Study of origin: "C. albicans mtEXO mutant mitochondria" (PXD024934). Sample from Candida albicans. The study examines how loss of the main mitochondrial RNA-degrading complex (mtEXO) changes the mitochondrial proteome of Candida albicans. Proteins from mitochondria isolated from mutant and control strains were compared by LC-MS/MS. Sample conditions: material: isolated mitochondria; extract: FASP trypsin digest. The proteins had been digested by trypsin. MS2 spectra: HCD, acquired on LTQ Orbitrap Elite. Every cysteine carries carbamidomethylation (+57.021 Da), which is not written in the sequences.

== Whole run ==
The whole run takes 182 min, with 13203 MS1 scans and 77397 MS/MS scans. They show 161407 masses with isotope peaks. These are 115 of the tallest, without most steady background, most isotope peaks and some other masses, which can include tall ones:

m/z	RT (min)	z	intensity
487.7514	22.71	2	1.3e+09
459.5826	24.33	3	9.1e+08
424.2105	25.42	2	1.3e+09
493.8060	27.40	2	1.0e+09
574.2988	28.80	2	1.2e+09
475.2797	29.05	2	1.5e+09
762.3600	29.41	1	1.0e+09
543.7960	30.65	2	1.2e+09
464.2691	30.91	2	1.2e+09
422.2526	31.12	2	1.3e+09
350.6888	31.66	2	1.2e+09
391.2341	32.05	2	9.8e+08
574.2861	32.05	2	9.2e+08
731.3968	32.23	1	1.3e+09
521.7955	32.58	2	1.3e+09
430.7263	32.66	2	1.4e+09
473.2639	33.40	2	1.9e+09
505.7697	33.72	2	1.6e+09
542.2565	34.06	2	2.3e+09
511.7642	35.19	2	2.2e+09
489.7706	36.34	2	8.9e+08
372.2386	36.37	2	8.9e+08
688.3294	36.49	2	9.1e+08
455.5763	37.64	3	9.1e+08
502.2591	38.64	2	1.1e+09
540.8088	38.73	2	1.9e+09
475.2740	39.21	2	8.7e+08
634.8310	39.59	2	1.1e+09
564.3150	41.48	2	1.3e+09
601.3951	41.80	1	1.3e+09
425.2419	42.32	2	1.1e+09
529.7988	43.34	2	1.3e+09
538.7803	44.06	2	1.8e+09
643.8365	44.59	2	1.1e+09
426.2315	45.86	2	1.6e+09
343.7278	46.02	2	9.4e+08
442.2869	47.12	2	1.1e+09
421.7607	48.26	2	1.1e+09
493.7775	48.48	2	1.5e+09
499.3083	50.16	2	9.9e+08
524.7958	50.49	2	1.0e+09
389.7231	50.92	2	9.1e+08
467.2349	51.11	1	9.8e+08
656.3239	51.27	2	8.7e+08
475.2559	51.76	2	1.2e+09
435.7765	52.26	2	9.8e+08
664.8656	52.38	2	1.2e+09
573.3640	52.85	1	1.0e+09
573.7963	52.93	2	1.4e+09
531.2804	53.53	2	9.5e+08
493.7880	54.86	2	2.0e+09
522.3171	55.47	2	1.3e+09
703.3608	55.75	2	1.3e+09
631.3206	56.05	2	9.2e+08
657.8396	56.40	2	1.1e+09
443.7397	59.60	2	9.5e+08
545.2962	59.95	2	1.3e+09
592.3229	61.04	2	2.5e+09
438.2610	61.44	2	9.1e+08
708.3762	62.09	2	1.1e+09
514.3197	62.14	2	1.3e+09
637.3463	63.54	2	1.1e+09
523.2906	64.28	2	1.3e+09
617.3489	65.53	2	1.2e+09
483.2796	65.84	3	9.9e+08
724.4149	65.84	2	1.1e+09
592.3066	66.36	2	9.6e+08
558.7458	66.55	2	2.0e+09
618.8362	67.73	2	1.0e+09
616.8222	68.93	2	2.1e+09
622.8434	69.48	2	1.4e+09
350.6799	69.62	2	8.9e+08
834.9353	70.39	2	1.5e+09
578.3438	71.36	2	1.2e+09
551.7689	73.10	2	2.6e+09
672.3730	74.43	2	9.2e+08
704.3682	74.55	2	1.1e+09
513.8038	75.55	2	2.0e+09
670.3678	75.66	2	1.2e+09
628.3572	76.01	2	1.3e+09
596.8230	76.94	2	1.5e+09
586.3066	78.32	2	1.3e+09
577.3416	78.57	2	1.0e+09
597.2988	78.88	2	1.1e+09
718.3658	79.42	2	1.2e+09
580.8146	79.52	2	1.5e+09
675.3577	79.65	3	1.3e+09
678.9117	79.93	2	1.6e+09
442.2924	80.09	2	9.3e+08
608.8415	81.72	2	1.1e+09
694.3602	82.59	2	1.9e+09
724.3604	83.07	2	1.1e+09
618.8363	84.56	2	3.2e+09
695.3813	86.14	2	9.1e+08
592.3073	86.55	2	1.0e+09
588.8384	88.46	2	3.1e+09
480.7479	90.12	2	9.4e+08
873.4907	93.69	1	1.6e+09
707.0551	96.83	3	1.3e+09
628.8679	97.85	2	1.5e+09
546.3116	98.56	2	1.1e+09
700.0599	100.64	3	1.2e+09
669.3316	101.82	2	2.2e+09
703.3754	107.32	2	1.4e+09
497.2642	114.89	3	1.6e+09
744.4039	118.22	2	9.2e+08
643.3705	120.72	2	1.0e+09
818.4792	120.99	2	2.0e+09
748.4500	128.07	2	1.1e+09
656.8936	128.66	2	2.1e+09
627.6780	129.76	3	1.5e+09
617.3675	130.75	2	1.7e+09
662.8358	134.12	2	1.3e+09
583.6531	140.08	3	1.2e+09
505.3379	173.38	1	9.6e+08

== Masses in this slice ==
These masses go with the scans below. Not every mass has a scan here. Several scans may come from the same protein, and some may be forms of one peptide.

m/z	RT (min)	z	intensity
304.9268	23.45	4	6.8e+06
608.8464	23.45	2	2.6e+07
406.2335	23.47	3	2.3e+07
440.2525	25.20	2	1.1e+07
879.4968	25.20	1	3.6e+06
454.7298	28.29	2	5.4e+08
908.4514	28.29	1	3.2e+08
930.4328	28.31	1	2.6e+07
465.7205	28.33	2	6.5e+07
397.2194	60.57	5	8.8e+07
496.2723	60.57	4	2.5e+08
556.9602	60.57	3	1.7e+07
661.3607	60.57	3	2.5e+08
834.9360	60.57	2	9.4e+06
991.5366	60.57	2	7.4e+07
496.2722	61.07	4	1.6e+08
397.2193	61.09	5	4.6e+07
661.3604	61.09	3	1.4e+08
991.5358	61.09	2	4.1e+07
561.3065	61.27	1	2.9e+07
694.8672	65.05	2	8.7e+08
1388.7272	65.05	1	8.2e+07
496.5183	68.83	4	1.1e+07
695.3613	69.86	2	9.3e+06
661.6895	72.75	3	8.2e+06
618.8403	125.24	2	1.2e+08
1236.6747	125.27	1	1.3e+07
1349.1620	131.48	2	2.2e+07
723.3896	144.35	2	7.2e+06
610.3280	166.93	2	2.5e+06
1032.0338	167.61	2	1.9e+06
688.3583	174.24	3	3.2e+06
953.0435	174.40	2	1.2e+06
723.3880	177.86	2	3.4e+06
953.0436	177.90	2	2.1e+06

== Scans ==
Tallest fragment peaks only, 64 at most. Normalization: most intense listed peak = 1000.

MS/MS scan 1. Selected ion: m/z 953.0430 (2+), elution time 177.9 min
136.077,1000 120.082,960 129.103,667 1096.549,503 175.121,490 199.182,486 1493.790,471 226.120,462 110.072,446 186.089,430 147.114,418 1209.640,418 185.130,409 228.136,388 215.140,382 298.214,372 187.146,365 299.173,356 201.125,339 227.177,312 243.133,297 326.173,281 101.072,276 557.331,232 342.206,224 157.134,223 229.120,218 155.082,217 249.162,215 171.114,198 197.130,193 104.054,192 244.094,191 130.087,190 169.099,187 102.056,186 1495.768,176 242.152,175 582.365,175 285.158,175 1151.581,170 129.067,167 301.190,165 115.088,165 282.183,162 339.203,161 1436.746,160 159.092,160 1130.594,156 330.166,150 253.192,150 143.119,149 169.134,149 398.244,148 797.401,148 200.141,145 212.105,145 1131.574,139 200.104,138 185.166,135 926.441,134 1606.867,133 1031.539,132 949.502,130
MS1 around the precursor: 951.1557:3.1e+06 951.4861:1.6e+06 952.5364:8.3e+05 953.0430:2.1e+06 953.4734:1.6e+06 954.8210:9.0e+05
Possible sequences:
1. LAIIGGGIIGLEMASVYAR picked at isotope +1 [0.99]
What each peak is: 102.056 Imm-E, 104.054 Imm-M, 136.077 Imm-Y, 157.134 a2, 175.121 y1, 185.130 b2, 228.136 int(IGG), 285.158 int(IGGG), 298.214 b3, 582.365 b7, 797.401 y7, 926.441 y8, 1096.549 y10, 1209.640 y11, 1493.790 y15, 1606.867 y16

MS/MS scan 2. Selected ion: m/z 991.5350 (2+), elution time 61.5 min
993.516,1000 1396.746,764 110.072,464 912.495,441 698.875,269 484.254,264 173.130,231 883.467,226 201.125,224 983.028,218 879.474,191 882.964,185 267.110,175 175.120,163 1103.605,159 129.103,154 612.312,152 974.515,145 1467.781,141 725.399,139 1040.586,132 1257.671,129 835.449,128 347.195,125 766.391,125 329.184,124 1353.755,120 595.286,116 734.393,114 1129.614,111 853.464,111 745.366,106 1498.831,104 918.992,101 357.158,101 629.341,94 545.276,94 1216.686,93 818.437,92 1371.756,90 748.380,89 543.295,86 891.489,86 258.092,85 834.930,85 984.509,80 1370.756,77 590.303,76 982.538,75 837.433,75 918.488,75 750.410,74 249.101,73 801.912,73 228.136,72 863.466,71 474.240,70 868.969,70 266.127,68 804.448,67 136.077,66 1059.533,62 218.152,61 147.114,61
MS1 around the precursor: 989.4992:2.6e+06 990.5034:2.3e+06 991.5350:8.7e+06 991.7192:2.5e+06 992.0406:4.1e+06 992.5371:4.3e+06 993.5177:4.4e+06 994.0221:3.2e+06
Possible sequences:
1. SLLNNSHLLHQIQHEAK [0.99]
What each peak is: 110.072 Imm-H, 129.103 y1-H2O, 147.114 y1, 173.130 a2, 201.125 b2, 218.152 y2, 228.136 int(LN), 249.101 int(HE-H2O), 266.127 int(HQ), 267.110 int(HE), 329.184 y3-H2O, 347.195 y3, 484.254 y4, 543.295 y9-H2O^2, 595.286 y5-NH3, 612.312 y5, 629.341 b11^2, 725.399 y6, 748.380 b7-H2O, 766.391 b7, 818.437 b14^2, 834.930 y14^2, 835.449 y7-H2O, 853.464 y7, 879.474 b8, 882.964 b15^2, 883.467 b15^2 isotope, 891.489 y15^2, 918.488 b16^2, 918.992 b16^2 isotope, 982.538 prec-H2O^2, 983.028 prec-NH3^2, 1103.605 y9, 1129.614 b10, 1216.686 y10, 1257.671 b11, 1353.755 y11, 1370.756 b12, 1371.756 b12 isotope, 1498.831 b13

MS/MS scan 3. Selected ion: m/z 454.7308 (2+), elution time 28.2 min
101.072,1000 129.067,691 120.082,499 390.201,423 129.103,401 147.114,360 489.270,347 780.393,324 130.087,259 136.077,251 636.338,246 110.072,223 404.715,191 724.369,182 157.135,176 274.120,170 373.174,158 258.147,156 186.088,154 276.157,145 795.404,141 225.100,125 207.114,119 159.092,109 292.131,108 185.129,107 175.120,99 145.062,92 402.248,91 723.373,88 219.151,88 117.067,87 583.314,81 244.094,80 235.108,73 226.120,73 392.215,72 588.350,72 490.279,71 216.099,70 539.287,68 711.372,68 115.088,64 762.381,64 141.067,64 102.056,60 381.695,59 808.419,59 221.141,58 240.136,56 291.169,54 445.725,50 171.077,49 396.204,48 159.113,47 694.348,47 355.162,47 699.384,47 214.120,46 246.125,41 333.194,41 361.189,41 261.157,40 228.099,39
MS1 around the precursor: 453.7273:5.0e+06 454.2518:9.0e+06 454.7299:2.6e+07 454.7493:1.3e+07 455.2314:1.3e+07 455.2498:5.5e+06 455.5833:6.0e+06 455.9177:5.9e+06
Possible sequences:
1. GAGSFVNEK [0.99]
What each peak is: 101.072 a2, 102.056 Imm-E, 117.067 int(GS-CO), 120.082 Imm-F, 129.067 b2, 129.103 y1-H2O, 130.087 y1-NH3, 145.062 int(GS), 147.114 y1, 186.088 b3, 207.114 int(SF-CO), 214.120 int(VN), 216.099 int(AGS), 235.108 int(SF), 244.094 int(NE), 258.147 y2-H2O, 274.120 int(GSF-H2O), 276.157 y2, 292.131 int(GSF), 361.189 int(FVN), 373.174 y3-NH3, 381.695 y7-H2O^2, 390.201 y3, 445.725 prec-H2O^2, 489.270 y4, 636.338 y5, 723.373 y6, 762.381 y7-H2O, 780.393 y7

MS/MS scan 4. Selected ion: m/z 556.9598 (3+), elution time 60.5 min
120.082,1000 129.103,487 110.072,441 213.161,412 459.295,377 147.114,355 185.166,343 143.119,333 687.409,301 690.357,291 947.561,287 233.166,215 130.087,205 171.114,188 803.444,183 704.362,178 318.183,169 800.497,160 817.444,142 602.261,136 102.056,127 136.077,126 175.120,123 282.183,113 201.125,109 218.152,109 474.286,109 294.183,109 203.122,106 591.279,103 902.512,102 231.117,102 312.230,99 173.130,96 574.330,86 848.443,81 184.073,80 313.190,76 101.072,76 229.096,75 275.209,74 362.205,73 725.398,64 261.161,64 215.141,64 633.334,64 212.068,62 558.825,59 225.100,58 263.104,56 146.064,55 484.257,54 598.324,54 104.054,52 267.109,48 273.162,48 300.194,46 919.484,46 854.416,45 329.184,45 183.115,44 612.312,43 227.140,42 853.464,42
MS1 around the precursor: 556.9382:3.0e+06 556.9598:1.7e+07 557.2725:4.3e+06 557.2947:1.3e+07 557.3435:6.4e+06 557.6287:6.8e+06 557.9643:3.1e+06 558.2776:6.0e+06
Against scan 2, the neutral mass is about 313.20 Da lighter. The peaks in common include scan 2's y1, y2, y4, y5, y6 and y7.
Possible sequences:
1. NNSHLLHQIQHEAK [0.99]
What each peak is: 101.072 Imm-Q, 102.056 Imm-E, 110.072 Imm-H, 129.103 y1-H2O, 130.087 y1-NH3, 147.114 y1, 201.125 y2-NH3, 212.068 b2-NH3, 218.152 y2, 229.096 b2, 329.184 y3-H2O, 484.257 y4, 612.312 y5, 725.398 y6, 853.464 y7

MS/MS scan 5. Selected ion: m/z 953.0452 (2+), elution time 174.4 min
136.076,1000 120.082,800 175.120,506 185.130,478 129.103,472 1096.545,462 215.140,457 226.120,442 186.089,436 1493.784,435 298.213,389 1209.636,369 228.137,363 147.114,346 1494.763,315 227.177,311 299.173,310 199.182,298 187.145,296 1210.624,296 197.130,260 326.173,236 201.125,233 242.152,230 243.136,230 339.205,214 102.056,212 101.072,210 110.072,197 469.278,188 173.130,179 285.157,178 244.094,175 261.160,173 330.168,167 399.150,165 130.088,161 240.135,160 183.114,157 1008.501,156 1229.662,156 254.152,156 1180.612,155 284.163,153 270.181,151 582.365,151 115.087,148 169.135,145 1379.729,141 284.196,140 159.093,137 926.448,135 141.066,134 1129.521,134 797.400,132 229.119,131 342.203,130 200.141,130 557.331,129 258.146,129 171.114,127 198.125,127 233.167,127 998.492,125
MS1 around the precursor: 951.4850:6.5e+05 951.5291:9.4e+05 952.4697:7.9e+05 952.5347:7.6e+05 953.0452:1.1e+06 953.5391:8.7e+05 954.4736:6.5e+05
Possible sequences:
1. LAIIGGGIIGLEMASVYAR picked at isotope +1 [0.99]
What each peak is: 102.056 Imm-E, 136.076 Imm-Y, 175.120 y1, 185.130 b2, 228.137 int(IGG), 240.135 int(ASV-H2O), 258.146 int(ASV), 284.196 int(IIG), 285.157 int(IGGG), 298.213 b3, 582.365 b7, 797.400 y7, 926.448 y8, 1096.545 y10, 1209.636 y11, 1379.729 y13, 1493.784 y15

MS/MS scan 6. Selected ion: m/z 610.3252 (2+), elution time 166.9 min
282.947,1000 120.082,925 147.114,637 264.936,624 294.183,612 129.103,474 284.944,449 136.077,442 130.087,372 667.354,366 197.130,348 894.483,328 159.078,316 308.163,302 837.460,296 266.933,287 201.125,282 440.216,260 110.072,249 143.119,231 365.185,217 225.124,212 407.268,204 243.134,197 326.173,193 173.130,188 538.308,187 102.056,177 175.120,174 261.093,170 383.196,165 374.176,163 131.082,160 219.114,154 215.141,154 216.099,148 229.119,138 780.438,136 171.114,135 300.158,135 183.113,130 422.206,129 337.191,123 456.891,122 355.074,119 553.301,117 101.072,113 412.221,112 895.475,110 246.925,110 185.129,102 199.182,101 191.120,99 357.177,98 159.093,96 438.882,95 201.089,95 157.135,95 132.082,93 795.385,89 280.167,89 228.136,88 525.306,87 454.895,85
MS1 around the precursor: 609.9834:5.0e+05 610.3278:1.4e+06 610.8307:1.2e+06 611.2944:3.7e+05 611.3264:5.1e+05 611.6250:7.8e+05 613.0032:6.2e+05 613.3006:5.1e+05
Possible sequences:
1. [Gln->pyro-Glu]-QLTGGIEMLFK [0.99]
What each peak is: 101.072 Imm-Q, 102.056 Imm-E, 120.082 Imm-F, 129.103 y1-H2O, 130.087 y1-NH3, 131.082 int(TG-CO), 143.119 int(GI-CO), 147.114 y1, 159.078 int(TG), 171.114 int(GI), 197.130 a2, 215.141 int(LT), 216.099 int(TGG), 225.124 b2, 228.136 int(GGI), 243.134 int(IE), 261.093 int(EM), 294.183 y2, 300.158 int(GIE), 308.163 b3-H2O, 326.173 b3, 357.177 int(GGIE), 365.185 b4-H2O, 374.176 int(IEM), 383.196 b4, 407.268 y3, 412.221 a5, 422.206 b5-H2O, 440.216 b5, 525.306 a6, 538.308 y4, 553.301 b6, 667.354 y5, 780.438 y6, 837.460 y7, 894.483 y8

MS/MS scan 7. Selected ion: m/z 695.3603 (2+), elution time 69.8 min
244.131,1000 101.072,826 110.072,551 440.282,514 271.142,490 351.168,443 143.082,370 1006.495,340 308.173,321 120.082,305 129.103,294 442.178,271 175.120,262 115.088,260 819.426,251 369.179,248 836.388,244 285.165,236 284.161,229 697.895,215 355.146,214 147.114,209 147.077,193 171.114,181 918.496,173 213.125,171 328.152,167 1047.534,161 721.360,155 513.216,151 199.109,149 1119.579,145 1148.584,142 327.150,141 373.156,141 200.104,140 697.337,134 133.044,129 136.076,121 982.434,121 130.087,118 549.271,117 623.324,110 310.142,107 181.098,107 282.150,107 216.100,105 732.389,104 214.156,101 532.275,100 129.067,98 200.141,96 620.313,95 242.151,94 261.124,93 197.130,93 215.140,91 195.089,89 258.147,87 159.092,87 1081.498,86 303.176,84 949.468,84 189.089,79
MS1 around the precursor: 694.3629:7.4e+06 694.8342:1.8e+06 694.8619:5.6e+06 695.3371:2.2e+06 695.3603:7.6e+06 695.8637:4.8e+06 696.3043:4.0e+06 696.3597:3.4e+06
Possible sequences:
1. AAQLGLN[Deamidated]TACIEK [0.99]
What each peak is: 101.072 Imm-Q, 115.088 a2, 129.103 y1-H2O, 130.087 y1-NH3, 133.044 Imm-C(cam), 143.082 b2, 147.114 y1, 258.147 y2-H2O, 271.142 b3, 549.271 y4, 620.313 y5, 721.360 y6, 836.388 y7, 949.468 y8, 1006.495 y9, 1119.579 y10

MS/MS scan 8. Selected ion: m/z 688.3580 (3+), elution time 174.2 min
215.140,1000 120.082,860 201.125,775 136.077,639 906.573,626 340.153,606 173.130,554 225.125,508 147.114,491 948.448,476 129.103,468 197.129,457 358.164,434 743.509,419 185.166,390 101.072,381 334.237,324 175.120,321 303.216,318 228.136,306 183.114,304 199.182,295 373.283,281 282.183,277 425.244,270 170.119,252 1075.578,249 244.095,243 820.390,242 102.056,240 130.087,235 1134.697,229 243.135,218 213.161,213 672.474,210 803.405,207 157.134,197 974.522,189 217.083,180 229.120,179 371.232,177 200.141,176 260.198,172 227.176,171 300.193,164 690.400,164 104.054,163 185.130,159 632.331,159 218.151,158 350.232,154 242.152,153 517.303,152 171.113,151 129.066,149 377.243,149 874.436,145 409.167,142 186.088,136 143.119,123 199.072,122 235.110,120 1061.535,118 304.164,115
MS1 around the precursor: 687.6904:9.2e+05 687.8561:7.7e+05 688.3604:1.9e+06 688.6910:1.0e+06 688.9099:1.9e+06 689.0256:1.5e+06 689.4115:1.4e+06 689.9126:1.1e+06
Possible sequences:
1. VTVIEFQNAIGAGMDAEVAK [0.90]
What each peak is: 101.072 Imm-Q, 102.056 Imm-E, 104.054 Imm-M, 120.082 Imm-F, 129.103 y1-H2O, 130.087 y1-NH3, 147.114 y1, 173.130 a2, 183.114 b2-H2O, 186.088 int(GAG), 200.141 y2-H2O, 201.125 b2, 218.151 y2, 242.152 int(AIG), 282.183 b3-H2O, 300.193 b3, 517.303 y5, 632.331 y6, 820.390 y8, 948.448 y10, 1061.535 y11

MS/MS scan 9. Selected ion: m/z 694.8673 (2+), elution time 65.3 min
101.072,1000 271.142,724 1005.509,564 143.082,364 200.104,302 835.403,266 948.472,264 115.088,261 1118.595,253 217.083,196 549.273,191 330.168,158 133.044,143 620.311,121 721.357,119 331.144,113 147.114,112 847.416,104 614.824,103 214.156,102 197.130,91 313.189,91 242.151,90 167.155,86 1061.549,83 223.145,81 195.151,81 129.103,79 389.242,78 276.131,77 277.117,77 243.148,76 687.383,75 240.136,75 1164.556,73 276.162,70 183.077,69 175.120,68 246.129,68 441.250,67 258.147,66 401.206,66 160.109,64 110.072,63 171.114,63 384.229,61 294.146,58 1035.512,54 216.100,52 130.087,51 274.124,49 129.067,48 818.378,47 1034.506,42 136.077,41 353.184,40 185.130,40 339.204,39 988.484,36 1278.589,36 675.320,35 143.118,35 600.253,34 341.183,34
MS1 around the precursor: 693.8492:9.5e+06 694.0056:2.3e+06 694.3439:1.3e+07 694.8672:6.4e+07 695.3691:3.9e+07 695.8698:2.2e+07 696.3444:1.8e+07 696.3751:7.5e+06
Compared with scan 7, this peptide measures about 0.99 Da lighter. Recurring here: scan 7's b2, b3, y1, y4, y5 and y6. Moved by the same mass: scan 7's y7 to 835.403, y9 to 1005.509, y10 to 1118.595.
Possible sequences:
1. AAQLGLNTACIEK [0.99]
What each peak is: 101.072 Imm-Q, 115.088 a2, 129.103 y1-H2O, 130.087 y1-NH3, 133.044 Imm-C(cam), 143.082 b2, 143.118 int(LG-CO), 147.114 y1, 171.114 int(LG), 200.104 int(AQ), 214.156 int(QL-CO), 216.100 int(NT), 242.151 int(QL), 243.148 a3, 246.129 int(CI-CO), 258.147 y2-H2O, 271.142 b3, 274.124 int(CI), 313.189 int(AQL), 384.229 b4, 389.242 y3, 441.250 b5, 549.273 y4, 614.824 y11-H2O^2, 620.311 y5, 721.357 y6, 818.378 y7-NH3, 835.403 y7, 988.484 y9-NH3, 1005.509 y9, 1118.595 y10

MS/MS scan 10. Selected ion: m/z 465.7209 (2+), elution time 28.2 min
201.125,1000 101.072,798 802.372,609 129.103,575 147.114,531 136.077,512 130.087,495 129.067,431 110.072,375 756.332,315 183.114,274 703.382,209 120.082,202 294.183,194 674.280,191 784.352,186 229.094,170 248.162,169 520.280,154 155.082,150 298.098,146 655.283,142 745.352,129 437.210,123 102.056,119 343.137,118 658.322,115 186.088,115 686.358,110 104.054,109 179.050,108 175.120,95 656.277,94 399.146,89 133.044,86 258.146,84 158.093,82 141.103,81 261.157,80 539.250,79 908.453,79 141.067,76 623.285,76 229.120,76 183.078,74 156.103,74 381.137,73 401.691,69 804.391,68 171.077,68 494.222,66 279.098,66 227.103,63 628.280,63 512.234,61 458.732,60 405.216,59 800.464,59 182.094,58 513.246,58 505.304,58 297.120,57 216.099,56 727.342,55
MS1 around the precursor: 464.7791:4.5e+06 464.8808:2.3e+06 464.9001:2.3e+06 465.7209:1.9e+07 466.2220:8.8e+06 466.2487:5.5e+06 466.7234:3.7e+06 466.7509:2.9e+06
Against scan 3, this peptide measures about 21.98 Da heavier. The peaks in common include scan 3's b2, b3 and y1. Moved by the same mass: scan 3's y5 to 658.322, y6 to 745.352, y7 to 802.372.
Possible sequences:
1. GAGSFVNEK plus a sodium ion in place of a proton (+21.982 Da), site not determined [0.90]
What each peak is: 101.072 a2, 120.082 Imm-F, 129.067 b2, 129.103 y1-H2O, 130.087 y1-NH3, 147.114 y1, 158.093 a3, 186.088 b3, 216.099 int(AGS), 401.691 y7^2, 437.210 y8^2, 494.222 y4-NH3, 658.322 y5, 727.342 y6-H2O, 745.352 y6, 802.372 y7

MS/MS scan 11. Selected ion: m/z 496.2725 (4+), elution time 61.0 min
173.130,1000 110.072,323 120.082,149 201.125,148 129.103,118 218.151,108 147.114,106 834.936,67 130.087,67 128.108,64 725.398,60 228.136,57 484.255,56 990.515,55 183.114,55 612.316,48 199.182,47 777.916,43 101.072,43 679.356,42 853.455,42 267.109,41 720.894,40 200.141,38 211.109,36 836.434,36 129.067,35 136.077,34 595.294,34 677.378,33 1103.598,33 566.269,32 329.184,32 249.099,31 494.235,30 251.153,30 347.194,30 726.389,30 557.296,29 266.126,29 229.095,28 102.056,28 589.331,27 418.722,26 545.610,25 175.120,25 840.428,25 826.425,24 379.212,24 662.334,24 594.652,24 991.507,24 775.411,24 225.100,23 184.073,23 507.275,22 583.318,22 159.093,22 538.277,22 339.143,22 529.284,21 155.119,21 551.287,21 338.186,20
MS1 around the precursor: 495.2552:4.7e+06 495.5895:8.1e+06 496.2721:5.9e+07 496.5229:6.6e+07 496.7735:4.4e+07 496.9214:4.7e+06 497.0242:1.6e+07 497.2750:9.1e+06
Same neutral mass as scan 2, in a different charge state. Shared peaks include that scan's y2, y3, y4, y5, y6, y7, y9 and y14^2.
Possible sequences:
1. SLLNNSHLLHQIQHEAK [0.99]
What each peak is: 101.072 Imm-Q, 102.056 Imm-E, 110.072 Imm-H, 129.103 y1-H2O, 130.087 y1-NH3, 147.114 y1, 173.130 a2, 183.114 b2-H2O, 200.141 y2-H2O, 201.125 b2, 218.151 y2, 225.100 int(SH), 228.136 int(LN), 229.095 int(NN), 249.099 int(HE-H2O), 251.153 int(HL), 266.126 int(HQ), 267.109 int(HE), 329.184 y3-H2O, 338.186 int(SHL), 339.143 int(NSH), 347.194 y3, 379.212 int(LHQ), 418.722 y7-NH3^2, 484.255 y4, 594.652 y15^3, 612.316 y5, 677.378 y11^2, 720.894 y12^2, 725.398 y6, 777.916 y13^2, 826.425 y14-NH3^2, 834.936 y14^2, 836.434 y7-NH3, 853.455 y7, 990.515 y8, 1103.598 y9

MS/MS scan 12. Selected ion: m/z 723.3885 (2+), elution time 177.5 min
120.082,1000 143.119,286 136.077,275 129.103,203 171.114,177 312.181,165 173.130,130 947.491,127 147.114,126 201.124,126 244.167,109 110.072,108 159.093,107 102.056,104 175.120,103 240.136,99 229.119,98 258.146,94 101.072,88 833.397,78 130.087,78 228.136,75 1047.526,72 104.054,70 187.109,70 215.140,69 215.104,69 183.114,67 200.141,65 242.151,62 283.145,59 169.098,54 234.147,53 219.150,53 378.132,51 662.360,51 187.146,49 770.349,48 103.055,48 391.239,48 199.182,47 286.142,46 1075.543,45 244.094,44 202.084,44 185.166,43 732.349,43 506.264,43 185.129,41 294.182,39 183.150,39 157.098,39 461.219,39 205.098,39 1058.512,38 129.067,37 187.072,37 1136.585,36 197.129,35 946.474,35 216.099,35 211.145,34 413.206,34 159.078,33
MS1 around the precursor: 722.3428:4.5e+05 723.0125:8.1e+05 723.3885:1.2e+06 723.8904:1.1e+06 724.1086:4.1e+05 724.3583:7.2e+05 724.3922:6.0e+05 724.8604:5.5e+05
Possible sequences:
1. GISIQGEVGVDFPK [0.99]
What each peak is: 101.072 Imm-Q, 102.056 Imm-E, 120.082 Imm-F, 129.103 y1-H2O, 130.087 y1-NH3, 143.119 a2, 147.114 y1, 157.098 int(VG), 159.078 int(GE-CO), 171.114 b2, 173.130 int(IS-CO), 183.114 int(IS-H2O), 187.072 int(GE), 187.109 int(VD-CO), 201.124 int(IS), 215.104 int(VD), 229.119 int(EV), 240.136 b3-H2O, 242.151 int(IQ), 244.167 y2, 258.146 b3, 286.142 int(GEV), 391.239 y3, 506.264 y4, 662.360 y6, 947.491 y9, 1058.512 y10-NH3, 1075.543 y10

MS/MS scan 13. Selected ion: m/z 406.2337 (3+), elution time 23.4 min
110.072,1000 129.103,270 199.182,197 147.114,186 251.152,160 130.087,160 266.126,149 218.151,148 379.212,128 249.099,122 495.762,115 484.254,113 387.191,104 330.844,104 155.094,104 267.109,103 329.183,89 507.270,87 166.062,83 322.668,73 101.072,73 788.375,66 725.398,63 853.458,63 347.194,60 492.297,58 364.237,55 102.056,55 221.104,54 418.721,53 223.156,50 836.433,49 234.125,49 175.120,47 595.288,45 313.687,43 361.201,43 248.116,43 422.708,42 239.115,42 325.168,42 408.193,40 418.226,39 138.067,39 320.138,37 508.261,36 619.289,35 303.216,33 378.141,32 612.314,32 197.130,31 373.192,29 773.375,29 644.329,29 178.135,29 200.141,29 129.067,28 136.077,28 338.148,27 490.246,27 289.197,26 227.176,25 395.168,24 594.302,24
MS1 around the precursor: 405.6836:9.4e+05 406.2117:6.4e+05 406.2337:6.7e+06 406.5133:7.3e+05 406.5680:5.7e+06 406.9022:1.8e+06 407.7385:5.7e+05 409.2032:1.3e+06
Against scan 4, this peptide measures about 452.18 Da lighter. Recurring here: scan 4's y1, y2, y4, y5, y6 and y7.
Possible sequences:
1. LLHQIQHEAK [0.99]
What each peak is: 101.072 Imm-Q, 102.056 Imm-E, 110.072 Imm-H, 129.103 y1-H2O, 130.087 y1-NH3, 147.114 y1, 199.182 a2, 200.141 y2-H2O, 218.151 y2, 223.156 int(LH-CO), 227.176 b2, 239.115 int(HE-CO), 249.099 int(HE-H2O), 251.152 int(LH), 266.126 int(HQ), 267.109 int(HE), 320.138 int(HEA-H2O), 329.183 y3-H2O, 330.844 y8^3, 338.148 int(HEA), 347.194 y3, 364.237 b3, 379.212 int(LHQ), 395.168 int(QHE), 418.226 y7-H2O^2, 418.721 y7-NH3^2, 484.254 y4, 492.297 b4, 495.762 y8^2, 507.270 int(HQIQ), 594.302 y5-H2O, 595.288 y5-NH3, 612.314 y5, 725.398 y6, 836.433 y7-NH3, 853.458 y7

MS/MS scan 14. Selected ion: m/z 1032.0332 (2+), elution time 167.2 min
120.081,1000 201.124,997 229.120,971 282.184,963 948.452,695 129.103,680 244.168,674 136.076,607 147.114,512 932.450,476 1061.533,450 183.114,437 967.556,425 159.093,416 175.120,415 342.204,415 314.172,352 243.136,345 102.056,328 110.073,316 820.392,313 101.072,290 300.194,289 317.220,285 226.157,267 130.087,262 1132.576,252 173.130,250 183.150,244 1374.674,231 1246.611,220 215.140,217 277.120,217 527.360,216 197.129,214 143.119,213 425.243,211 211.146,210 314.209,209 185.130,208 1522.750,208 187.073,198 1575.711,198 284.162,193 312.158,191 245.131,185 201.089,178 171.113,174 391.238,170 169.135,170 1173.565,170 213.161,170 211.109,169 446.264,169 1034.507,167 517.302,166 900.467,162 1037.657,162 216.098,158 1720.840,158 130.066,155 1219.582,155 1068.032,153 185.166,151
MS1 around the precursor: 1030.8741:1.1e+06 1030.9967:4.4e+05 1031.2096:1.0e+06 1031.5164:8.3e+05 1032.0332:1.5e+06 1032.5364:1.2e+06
The same neutral mass as scan 8, at another charge, but 7 min earlier. Recurring here: that scan's b2, b3, y1, y5, y8, y10 and y11.
Possible sequences:
1. VTVIEFQNAIGAGMDAEVAK [0.99]
What each peak is: 101.072 Imm-Q, 102.056 Imm-E, 120.081 Imm-F, 129.103 y1-H2O, 130.087 y1-NH3, 147.114 y1, 173.130 a2, 183.114 b2-H2O, 201.124 b2, 282.184 b3-H2O, 300.194 b3, 314.209 int(TVI), 317.220 y3, 342.204 int(VIE), 446.264 y4, 517.302 y5, 820.392 y8, 948.452 y10, 1061.533 y11, 1132.576 y12, 1246.611 y13, 1374.674 y14

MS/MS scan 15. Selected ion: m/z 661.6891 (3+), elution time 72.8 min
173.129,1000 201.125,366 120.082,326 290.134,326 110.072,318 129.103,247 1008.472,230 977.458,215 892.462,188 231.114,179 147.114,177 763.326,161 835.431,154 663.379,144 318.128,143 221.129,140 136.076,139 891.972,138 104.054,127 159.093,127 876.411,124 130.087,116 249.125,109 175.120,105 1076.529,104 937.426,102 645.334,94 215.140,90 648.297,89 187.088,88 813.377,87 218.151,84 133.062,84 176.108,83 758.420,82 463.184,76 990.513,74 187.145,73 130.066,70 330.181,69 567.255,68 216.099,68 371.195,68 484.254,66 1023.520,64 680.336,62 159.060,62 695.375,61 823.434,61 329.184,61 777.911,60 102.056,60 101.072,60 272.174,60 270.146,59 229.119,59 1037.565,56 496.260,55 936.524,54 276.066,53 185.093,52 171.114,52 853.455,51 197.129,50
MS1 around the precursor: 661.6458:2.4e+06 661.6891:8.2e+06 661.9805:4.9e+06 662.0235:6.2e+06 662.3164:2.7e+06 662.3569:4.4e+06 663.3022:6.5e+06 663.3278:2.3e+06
Against scan 11, the neutral mass is about 0.98 Da heavier. The peaks in common include scan 11's b2, y1, y2, y4, y7, y8 and y13^2. Moved by the same mass, divided by the ion's charge: scan 11's y14^2 to 835.431.
Possible sequences:
1. SLLN[Deamidated]NSHLLHQIQHEAK [0.85]
2. SLLNN[Deamidated]SHLLHQIQHEAK [0.10]
The site of the modification is ambiguous.
What each peak is (top candidate): 101.072 Imm-Q, 102.056 Imm-E, 110.072 Imm-H, 129.103 y1-H2O, 130.087 y1-NH3, 147.114 y1, 173.129 a2, 201.125 b2, 218.151 y2, 329.184 y3-H2O, 484.254 y4, 777.911 y13^2, 835.431 y14^2, 853.455 y7, 891.972 y15^2, 990.513 y8

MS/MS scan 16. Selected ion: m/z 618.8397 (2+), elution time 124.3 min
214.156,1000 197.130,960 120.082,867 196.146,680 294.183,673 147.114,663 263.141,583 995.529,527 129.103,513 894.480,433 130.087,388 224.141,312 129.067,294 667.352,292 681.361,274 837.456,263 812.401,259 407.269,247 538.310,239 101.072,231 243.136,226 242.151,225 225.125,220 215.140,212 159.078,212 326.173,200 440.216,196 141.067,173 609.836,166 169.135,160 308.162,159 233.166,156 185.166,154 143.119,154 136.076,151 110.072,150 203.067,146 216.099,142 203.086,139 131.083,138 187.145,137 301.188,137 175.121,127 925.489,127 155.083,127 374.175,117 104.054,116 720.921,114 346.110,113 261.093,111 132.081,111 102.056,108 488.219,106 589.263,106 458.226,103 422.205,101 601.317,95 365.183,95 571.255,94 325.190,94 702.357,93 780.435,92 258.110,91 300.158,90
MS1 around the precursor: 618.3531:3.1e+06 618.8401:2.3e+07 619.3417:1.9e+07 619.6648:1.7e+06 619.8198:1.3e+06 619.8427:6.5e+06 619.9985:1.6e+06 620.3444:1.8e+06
Relative to scan 6, this peptide measures about 17.03 Da heavier. The peaks in common include that scan's y1, y2, y3, y4, y5, y6, y7 and y8. Shifted by that mass: scan 6's b2 to 242.151.
Possible sequences:
1. QLTGGIEMLFK [0.99]
What each peak is: 101.072 a1, 102.056 Imm-E, 104.054 Imm-M, 120.082 Imm-F, 129.103 y1-H2O, 130.087 y1-NH3, 131.083 int(TG-CO), 141.067 int(TG-H2O), 147.114 y1, 159.078 int(TG), 187.145 int(LT-CO), 197.130 int(LT-H2O), 214.156 a2, 215.140 int(LT), 216.099 int(TGG), 224.141 b2-H2O, 225.125 b2-NH3, 242.151 b2, 243.136 int(IE), 261.093 int(EM), 294.183 y2, 300.158 int(GIE), 325.190 b3-H2O, 326.173 b3-NH3, 374.175 int(IEM), 407.269 y3, 440.216 b5-NH3, 538.310 y4, 609.836 prec-H2O^2, 667.352 y5, 681.361 b7-H2O, 780.435 y6, 812.401 b8-H2O, 837.456 y7, 894.480 y8, 925.489 b9-H2O, 995.529 y9

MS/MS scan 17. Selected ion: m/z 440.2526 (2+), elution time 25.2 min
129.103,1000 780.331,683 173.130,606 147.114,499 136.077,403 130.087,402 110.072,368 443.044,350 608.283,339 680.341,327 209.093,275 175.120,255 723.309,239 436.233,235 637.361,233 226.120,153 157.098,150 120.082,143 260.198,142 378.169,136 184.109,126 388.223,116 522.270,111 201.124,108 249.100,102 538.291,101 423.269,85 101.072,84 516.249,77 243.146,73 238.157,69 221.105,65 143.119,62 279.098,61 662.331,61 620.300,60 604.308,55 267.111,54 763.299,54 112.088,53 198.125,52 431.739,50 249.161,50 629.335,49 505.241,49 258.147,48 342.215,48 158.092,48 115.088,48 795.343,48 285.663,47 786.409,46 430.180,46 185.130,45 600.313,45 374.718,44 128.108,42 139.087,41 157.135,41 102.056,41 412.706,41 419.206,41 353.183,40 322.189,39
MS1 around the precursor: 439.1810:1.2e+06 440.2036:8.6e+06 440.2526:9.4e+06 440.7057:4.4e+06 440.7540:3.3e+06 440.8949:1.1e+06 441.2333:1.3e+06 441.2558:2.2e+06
Possible sequences:
1. NKVDYLK [0.95]
What each peak is: 129.103 y1-H2O, 130.087 y1-NH3, 136.077 Imm-Y, 147.114 y1, 226.120 b2-NH3, 243.146 b2, 260.198 y2, 342.215 b3, 374.718 y6-NH3^2, 378.169 int(VDY), 431.739 prec-NH3^2, 538.291 y4, 637.361 y5
Looks chimeric with: VGDGDNFR [z=2] - 157.098 b2, 175.120 y1, 322.189 y2, 436.233 y3, 608.283 y5, 723.309 y6, 780.331 y7

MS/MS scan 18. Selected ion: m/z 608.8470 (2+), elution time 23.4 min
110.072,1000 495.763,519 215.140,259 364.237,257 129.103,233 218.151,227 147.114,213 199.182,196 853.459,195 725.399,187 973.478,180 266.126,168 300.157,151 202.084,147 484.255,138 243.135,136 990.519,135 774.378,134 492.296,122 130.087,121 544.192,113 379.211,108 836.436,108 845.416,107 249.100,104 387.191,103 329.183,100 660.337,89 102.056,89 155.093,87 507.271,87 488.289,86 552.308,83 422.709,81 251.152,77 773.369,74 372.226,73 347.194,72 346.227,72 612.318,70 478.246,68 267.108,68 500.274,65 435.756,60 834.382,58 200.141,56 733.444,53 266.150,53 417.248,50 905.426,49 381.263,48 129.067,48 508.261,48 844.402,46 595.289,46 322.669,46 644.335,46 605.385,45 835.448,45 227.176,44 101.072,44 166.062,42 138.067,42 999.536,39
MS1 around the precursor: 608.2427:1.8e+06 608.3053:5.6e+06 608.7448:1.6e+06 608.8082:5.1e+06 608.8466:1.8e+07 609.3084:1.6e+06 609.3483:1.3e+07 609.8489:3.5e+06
Same neutral mass as scan 13, at another charge and at about the same time. The peaks in common include scan 13's y1, y2, y3, y4, y5, y6, y7 and y8^2.
Possible sequences:
1. LLHQIQHEAK [0.99]
What each peak is: 101.072 Imm-Q, 102.056 Imm-E, 110.072 Imm-H, 129.103 y1-H2O, 130.087 y1-NH3, 147.114 y1, 199.182 a2, 200.141 y2-H2O, 218.151 y2, 227.176 b2, 251.152 int(LH), 266.126 int(HQ), 329.183 y3-H2O, 346.227 b3-H2O, 347.194 y3, 364.237 b3, 379.211 int(LHQ), 435.756 b7^2, 484.255 y4, 492.296 b4, 495.763 y8^2, 500.274 b8^2, 507.271 int(HQIQ), 552.308 y9^2, 595.289 y5-NH3, 605.385 b5, 612.318 y5, 725.399 y6, 733.444 b6, 835.448 y7-H2O, 836.436 y7-NH3, 853.459 y7, 990.519 y8, 999.536 b8

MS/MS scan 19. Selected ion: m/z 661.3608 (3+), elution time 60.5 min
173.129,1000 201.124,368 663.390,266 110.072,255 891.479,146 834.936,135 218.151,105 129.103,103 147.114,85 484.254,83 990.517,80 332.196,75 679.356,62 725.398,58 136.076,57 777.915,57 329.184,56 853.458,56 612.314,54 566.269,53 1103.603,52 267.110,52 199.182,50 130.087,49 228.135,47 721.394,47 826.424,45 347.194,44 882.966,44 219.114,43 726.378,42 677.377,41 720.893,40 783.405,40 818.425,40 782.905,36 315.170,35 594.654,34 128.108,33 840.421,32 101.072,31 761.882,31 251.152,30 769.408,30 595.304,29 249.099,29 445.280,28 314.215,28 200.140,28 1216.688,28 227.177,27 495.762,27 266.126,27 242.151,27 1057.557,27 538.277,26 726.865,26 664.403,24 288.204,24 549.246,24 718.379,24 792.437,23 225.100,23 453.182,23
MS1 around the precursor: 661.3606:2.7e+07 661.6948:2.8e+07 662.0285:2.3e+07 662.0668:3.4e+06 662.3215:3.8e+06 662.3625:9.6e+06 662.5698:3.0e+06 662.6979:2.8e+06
Same neutral mass as scan 11, in a different charge state. The peaks in common include that scan's y7, y8, y9, y11^2, y12^2, y13^2, y14^2 and y15^3.
Possible sequences:
1. SLLNNSHLLHQIQHEAK [0.99]
What each peak is: 101.072 Imm-Q, 110.072 Imm-H, 129.103 y1-H2O, 130.087 y1-NH3, 147.114 y1, 173.129 a2, 199.182 int(LL-CO), 200.140 y2-H2O, 201.124 b2, 218.151 y2, 225.100 int(SH), 227.177 int(LL), 228.135 int(LN), 242.151 int(QI), 249.099 int(HE-H2O), 251.152 int(HL), 266.126 int(HQ), 267.110 int(HE), 329.184 y3-H2O, 347.194 y3, 484.254 y4, 495.762 y8^2, 594.654 y15^3, 612.314 y5, 677.377 y11^2, 720.893 y12^2, 721.394 y12^2 isotope, 725.398 y6, 769.408 y13-NH3^2, 777.915 y13^2, 826.424 y14-NH3^2, 834.936 y14^2, 853.458 y7, 882.966 b15^2, 891.479 y15^2, 990.517 y8, 1103.603 y9, 1216.688 y10

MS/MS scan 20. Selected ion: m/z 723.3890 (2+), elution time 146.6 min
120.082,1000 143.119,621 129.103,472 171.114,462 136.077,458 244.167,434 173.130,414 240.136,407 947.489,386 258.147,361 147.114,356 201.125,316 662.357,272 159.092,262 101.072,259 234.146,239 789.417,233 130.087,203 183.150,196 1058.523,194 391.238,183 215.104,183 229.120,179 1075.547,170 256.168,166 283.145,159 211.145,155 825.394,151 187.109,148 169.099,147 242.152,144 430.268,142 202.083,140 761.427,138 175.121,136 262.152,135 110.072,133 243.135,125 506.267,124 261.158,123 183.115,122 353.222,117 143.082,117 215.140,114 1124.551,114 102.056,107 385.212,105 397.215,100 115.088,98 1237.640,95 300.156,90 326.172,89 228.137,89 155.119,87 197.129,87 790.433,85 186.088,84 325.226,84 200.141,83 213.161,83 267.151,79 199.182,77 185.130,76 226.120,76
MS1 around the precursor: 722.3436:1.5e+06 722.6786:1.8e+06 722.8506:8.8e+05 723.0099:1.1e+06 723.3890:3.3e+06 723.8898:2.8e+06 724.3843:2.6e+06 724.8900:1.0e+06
The same precursor as scan 12, but 31 min earlier. Shared peaks include that scan's b3, y1, y2, y3, y4, y6, y9 and y10.
Possible sequences:
1. GISIQGEVGVDFPK [0.99]
What each peak is: 101.072 Imm-Q, 102.056 Imm-E, 120.082 Imm-F, 129.103 y1-H2O, 130.087 y1-NH3, 143.119 a2, 147.114 y1, 171.114 b2, 173.130 int(IS-CO), 183.115 int(IS-H2O), 186.088 int(QG), 187.109 int(VD-CO), 201.125 int(IS), 215.104 int(VD), 229.120 int(EV), 240.136 b3-H2O, 242.152 int(IQ), 244.167 y2, 256.168 int(VGV), 258.147 b3, 353.222 b4-H2O, 385.212 int(EVGV), 391.238 y3, 506.267 y4, 662.357 y6, 761.427 y7, 947.489 y9, 1058.523 y10-NH3, 1075.547 y10

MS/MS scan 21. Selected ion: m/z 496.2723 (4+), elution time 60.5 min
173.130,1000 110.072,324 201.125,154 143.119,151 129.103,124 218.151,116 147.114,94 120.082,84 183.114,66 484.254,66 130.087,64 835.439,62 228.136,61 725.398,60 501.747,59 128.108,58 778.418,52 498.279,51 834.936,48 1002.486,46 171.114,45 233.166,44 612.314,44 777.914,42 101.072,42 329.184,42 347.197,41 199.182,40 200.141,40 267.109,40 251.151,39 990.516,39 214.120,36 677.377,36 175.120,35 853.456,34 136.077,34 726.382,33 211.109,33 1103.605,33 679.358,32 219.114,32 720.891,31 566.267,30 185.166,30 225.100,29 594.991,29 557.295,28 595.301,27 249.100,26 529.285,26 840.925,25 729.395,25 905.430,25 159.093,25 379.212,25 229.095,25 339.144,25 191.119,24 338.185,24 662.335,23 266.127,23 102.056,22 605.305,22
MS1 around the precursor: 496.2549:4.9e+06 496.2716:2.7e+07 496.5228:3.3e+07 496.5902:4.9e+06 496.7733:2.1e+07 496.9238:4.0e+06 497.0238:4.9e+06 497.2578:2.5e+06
The same neutral mass as scan 19, in a different charge state and at about the same time. Recurring here: that scan's y6, y7, y8, y9, y11^2, y12^2, y13^2 and y14^2.
Possible sequences:
1. SLLNNSHLLHQIQHEAK [0.99]
What each peak is: 101.072 Imm-Q, 102.056 Imm-E, 110.072 Imm-H, 129.103 y1-H2O, 130.087 y1-NH3, 147.114 y1, 173.130 a2, 183.114 b2-H2O, 200.141 y2-H2O, 201.125 b2, 218.151 y2, 225.100 int(SH), 228.136 int(LN), 229.095 int(NN), 249.100 int(HE-H2O), 251.151 int(HL), 266.127 int(HQ), 267.109 int(HE), 329.184 y3-H2O, 338.185 int(SHL), 339.144 int(NSH), 347.197 y3, 379.212 int(LHQ), 484.254 y4, 612.314 y5, 677.377 y11^2, 720.891 y12^2, 725.398 y6, 777.914 y13^2, 778.418 y13^2 isotope, 834.936 y14^2, 835.439 y7-H2O, 853.456 y7, 990.516 y8, 1103.605 y9

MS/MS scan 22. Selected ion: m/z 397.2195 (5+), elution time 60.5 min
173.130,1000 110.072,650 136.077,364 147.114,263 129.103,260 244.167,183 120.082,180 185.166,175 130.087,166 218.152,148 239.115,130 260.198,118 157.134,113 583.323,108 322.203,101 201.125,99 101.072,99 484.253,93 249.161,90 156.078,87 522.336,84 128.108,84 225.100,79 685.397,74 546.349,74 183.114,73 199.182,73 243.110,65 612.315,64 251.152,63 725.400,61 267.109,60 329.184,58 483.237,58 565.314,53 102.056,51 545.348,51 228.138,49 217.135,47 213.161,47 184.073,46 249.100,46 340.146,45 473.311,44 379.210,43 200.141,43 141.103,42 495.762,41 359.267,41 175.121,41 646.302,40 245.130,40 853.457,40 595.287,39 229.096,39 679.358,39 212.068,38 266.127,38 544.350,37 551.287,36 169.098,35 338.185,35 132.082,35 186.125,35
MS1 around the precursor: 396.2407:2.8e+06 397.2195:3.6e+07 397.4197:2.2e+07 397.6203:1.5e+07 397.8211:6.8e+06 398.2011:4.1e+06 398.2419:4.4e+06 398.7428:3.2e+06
The same neutral mass as scan 11, in a different charge state and at about the same time. The peaks in common include that scan's b2, y1, y2, y4, y5, y6 and y7.
Possible sequences:
1. SLLNNSHLLHQIQHEAK [0.99]
What each peak is: 101.072 Imm-Q, 102.056 Imm-E, 110.072 Imm-H, 129.103 y1-H2O, 130.087 y1-NH3, 147.114 y1, 173.130 a2, 183.114 b2-H2O, 200.141 y2-H2O, 201.125 b2, 218.152 y2, 225.100 int(SH), 229.096 int(NN), 239.115 int(HE-CO), 249.100 int(HE-H2O), 251.152 int(HL), 266.127 int(HQ), 267.109 int(HE), 329.184 y3-H2O, 338.185 int(SHL), 379.210 int(LHQ), 484.253 y4, 495.762 y8^2, 565.314 b10^2, 595.287 y5-NH3, 612.315 y5, 725.400 y6, 853.457 y7

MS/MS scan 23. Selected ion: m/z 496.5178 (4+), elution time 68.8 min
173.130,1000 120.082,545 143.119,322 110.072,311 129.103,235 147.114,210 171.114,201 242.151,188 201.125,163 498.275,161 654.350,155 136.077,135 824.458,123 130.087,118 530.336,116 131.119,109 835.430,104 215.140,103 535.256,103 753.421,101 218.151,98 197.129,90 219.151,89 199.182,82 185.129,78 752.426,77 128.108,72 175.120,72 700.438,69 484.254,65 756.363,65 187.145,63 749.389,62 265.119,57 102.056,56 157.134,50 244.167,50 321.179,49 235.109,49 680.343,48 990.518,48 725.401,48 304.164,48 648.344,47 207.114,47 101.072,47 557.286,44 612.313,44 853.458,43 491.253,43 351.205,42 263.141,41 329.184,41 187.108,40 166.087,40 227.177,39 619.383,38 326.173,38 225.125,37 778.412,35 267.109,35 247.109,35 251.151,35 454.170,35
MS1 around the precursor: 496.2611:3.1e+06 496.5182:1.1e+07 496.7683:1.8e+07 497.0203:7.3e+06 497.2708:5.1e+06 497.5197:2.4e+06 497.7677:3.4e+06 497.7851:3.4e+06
Same neutral mass as scan 15, in a different charge state, but 4 min earlier. A modification may sit on another residue here, which would move the fragments between the two sites. The peaks in common include that scan's b2, y1, y2, y4, y7, y8 and y14^2.
Possible sequences:
1. SLLNN[Deamidated]SHLLHQIQHEAK [0.75]
2. SLLN[Deamidated]NSHLLHQIQHEAK [0.20]
The site of the modification is ambiguous.
What each peak is (top candidate): 101.072 Imm-Q, 102.056 Imm-E, 110.072 Imm-H, 129.103 y1-H2O, 130.087 y1-NH3, 147.114 y1, 173.130 a2, 201.125 b2, 218.151 y2, 329.184 y3-H2O, 454.170 int(NN[Deamidated]SH), 484.254 y4, 557.286 y14^3, 612.313 y5, 725.401 y6, 778.412 y13^2, 835.430 y14^2, 853.458 y7, 990.518 y8

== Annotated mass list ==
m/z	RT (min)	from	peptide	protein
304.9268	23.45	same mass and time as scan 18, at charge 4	LLHQIQHEAK	LPD1
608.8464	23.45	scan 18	LLHQIQHEAK	LPD1
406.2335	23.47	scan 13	LLHQIQHEAK	LPD1
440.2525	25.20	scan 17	NKVDYLK	LPD1
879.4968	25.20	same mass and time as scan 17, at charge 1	NKVDYLK	LPD1
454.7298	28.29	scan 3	GAGSFVNEK	LPD1
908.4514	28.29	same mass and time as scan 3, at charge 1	GAGSFVNEK	LPD1
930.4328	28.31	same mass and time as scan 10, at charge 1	GAGSFVNEK and a sodium ion in place of a proton (+21.982 Da), position not fixed by the fragments	LPD1
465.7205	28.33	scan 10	GAGSFVNEK and a sodium ion in place of a proton (+21.982 Da), position not fixed by the fragments	LPD1
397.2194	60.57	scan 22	SLLNNSHLLHQIQHEAK	LPD1
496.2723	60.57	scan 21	SLLNNSHLLHQIQHEAK	LPD1
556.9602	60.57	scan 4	NNSHLLHQIQHEAK	LPD1
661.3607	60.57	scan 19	SLLNNSHLLHQIQHEAK	LPD1
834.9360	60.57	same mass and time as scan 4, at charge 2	NNSHLLHQIQHEAK	LPD1
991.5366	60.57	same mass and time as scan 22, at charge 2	SLLNNSHLLHQIQHEAK	LPD1
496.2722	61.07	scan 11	SLLNNSHLLHQIQHEAK	LPD1
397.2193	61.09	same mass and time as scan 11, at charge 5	SLLNNSHLLHQIQHEAK	LPD1
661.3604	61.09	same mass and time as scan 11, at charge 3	SLLNNSHLLHQIQHEAK	LPD1
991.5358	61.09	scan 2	SLLNNSHLLHQIQHEAK	LPD1
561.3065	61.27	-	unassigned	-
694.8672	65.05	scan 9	AAQLGLNTACIEK	LPD1
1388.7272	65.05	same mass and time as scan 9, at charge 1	AAQLGLNTACIEK	LPD1
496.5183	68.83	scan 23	SLLNN[Deamidated]SHLLHQIQHEAK (site uncertain)	LPD1
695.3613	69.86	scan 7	AAQLGLN[Deamidated]TACIEK	LPD1
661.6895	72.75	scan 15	SLLN[Deamidated]NSHLLHQIQHEAK (site uncertain)	LPD1
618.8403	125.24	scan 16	QLTGGIEMLFK	LPD1
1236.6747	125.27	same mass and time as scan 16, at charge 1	QLTGGIEMLFK	LPD1
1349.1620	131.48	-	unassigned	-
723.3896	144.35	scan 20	GISIQGEVGVDFPK	LPD1
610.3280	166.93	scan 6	[Gln->pyro-Glu]-QLTGGIEMLFK	LPD1
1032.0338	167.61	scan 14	VTVIEFQNAIGAGMDAEVAK	LPD1
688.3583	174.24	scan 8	VTVIEFQNAIGAGMDAEVAK	LPD1
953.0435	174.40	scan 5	LAIIGGGIIGLEMASVYAR picked at isotope +1	LPD1
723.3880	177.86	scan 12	GISIQGEVGVDFPK	LPD1
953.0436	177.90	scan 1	LAIIGGGIIGLEMASVYAR picked at isotope +1	LPD1

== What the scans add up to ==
- Scans 1, 2, 3, 4, 5, 6, 7, 8, 9, 10, 11, 12, 13, 14, 15, 16, 17, 18, 19, 20, 21, 22 and 23: 10 peptides of Dihydrolipoyl dehydrogenase (LPD1, Q59RQ6). These scans cover residues 44-56, 74-90, 93-106, 117-127, 129-144, 201-219 and 224-243 of its 491 residues.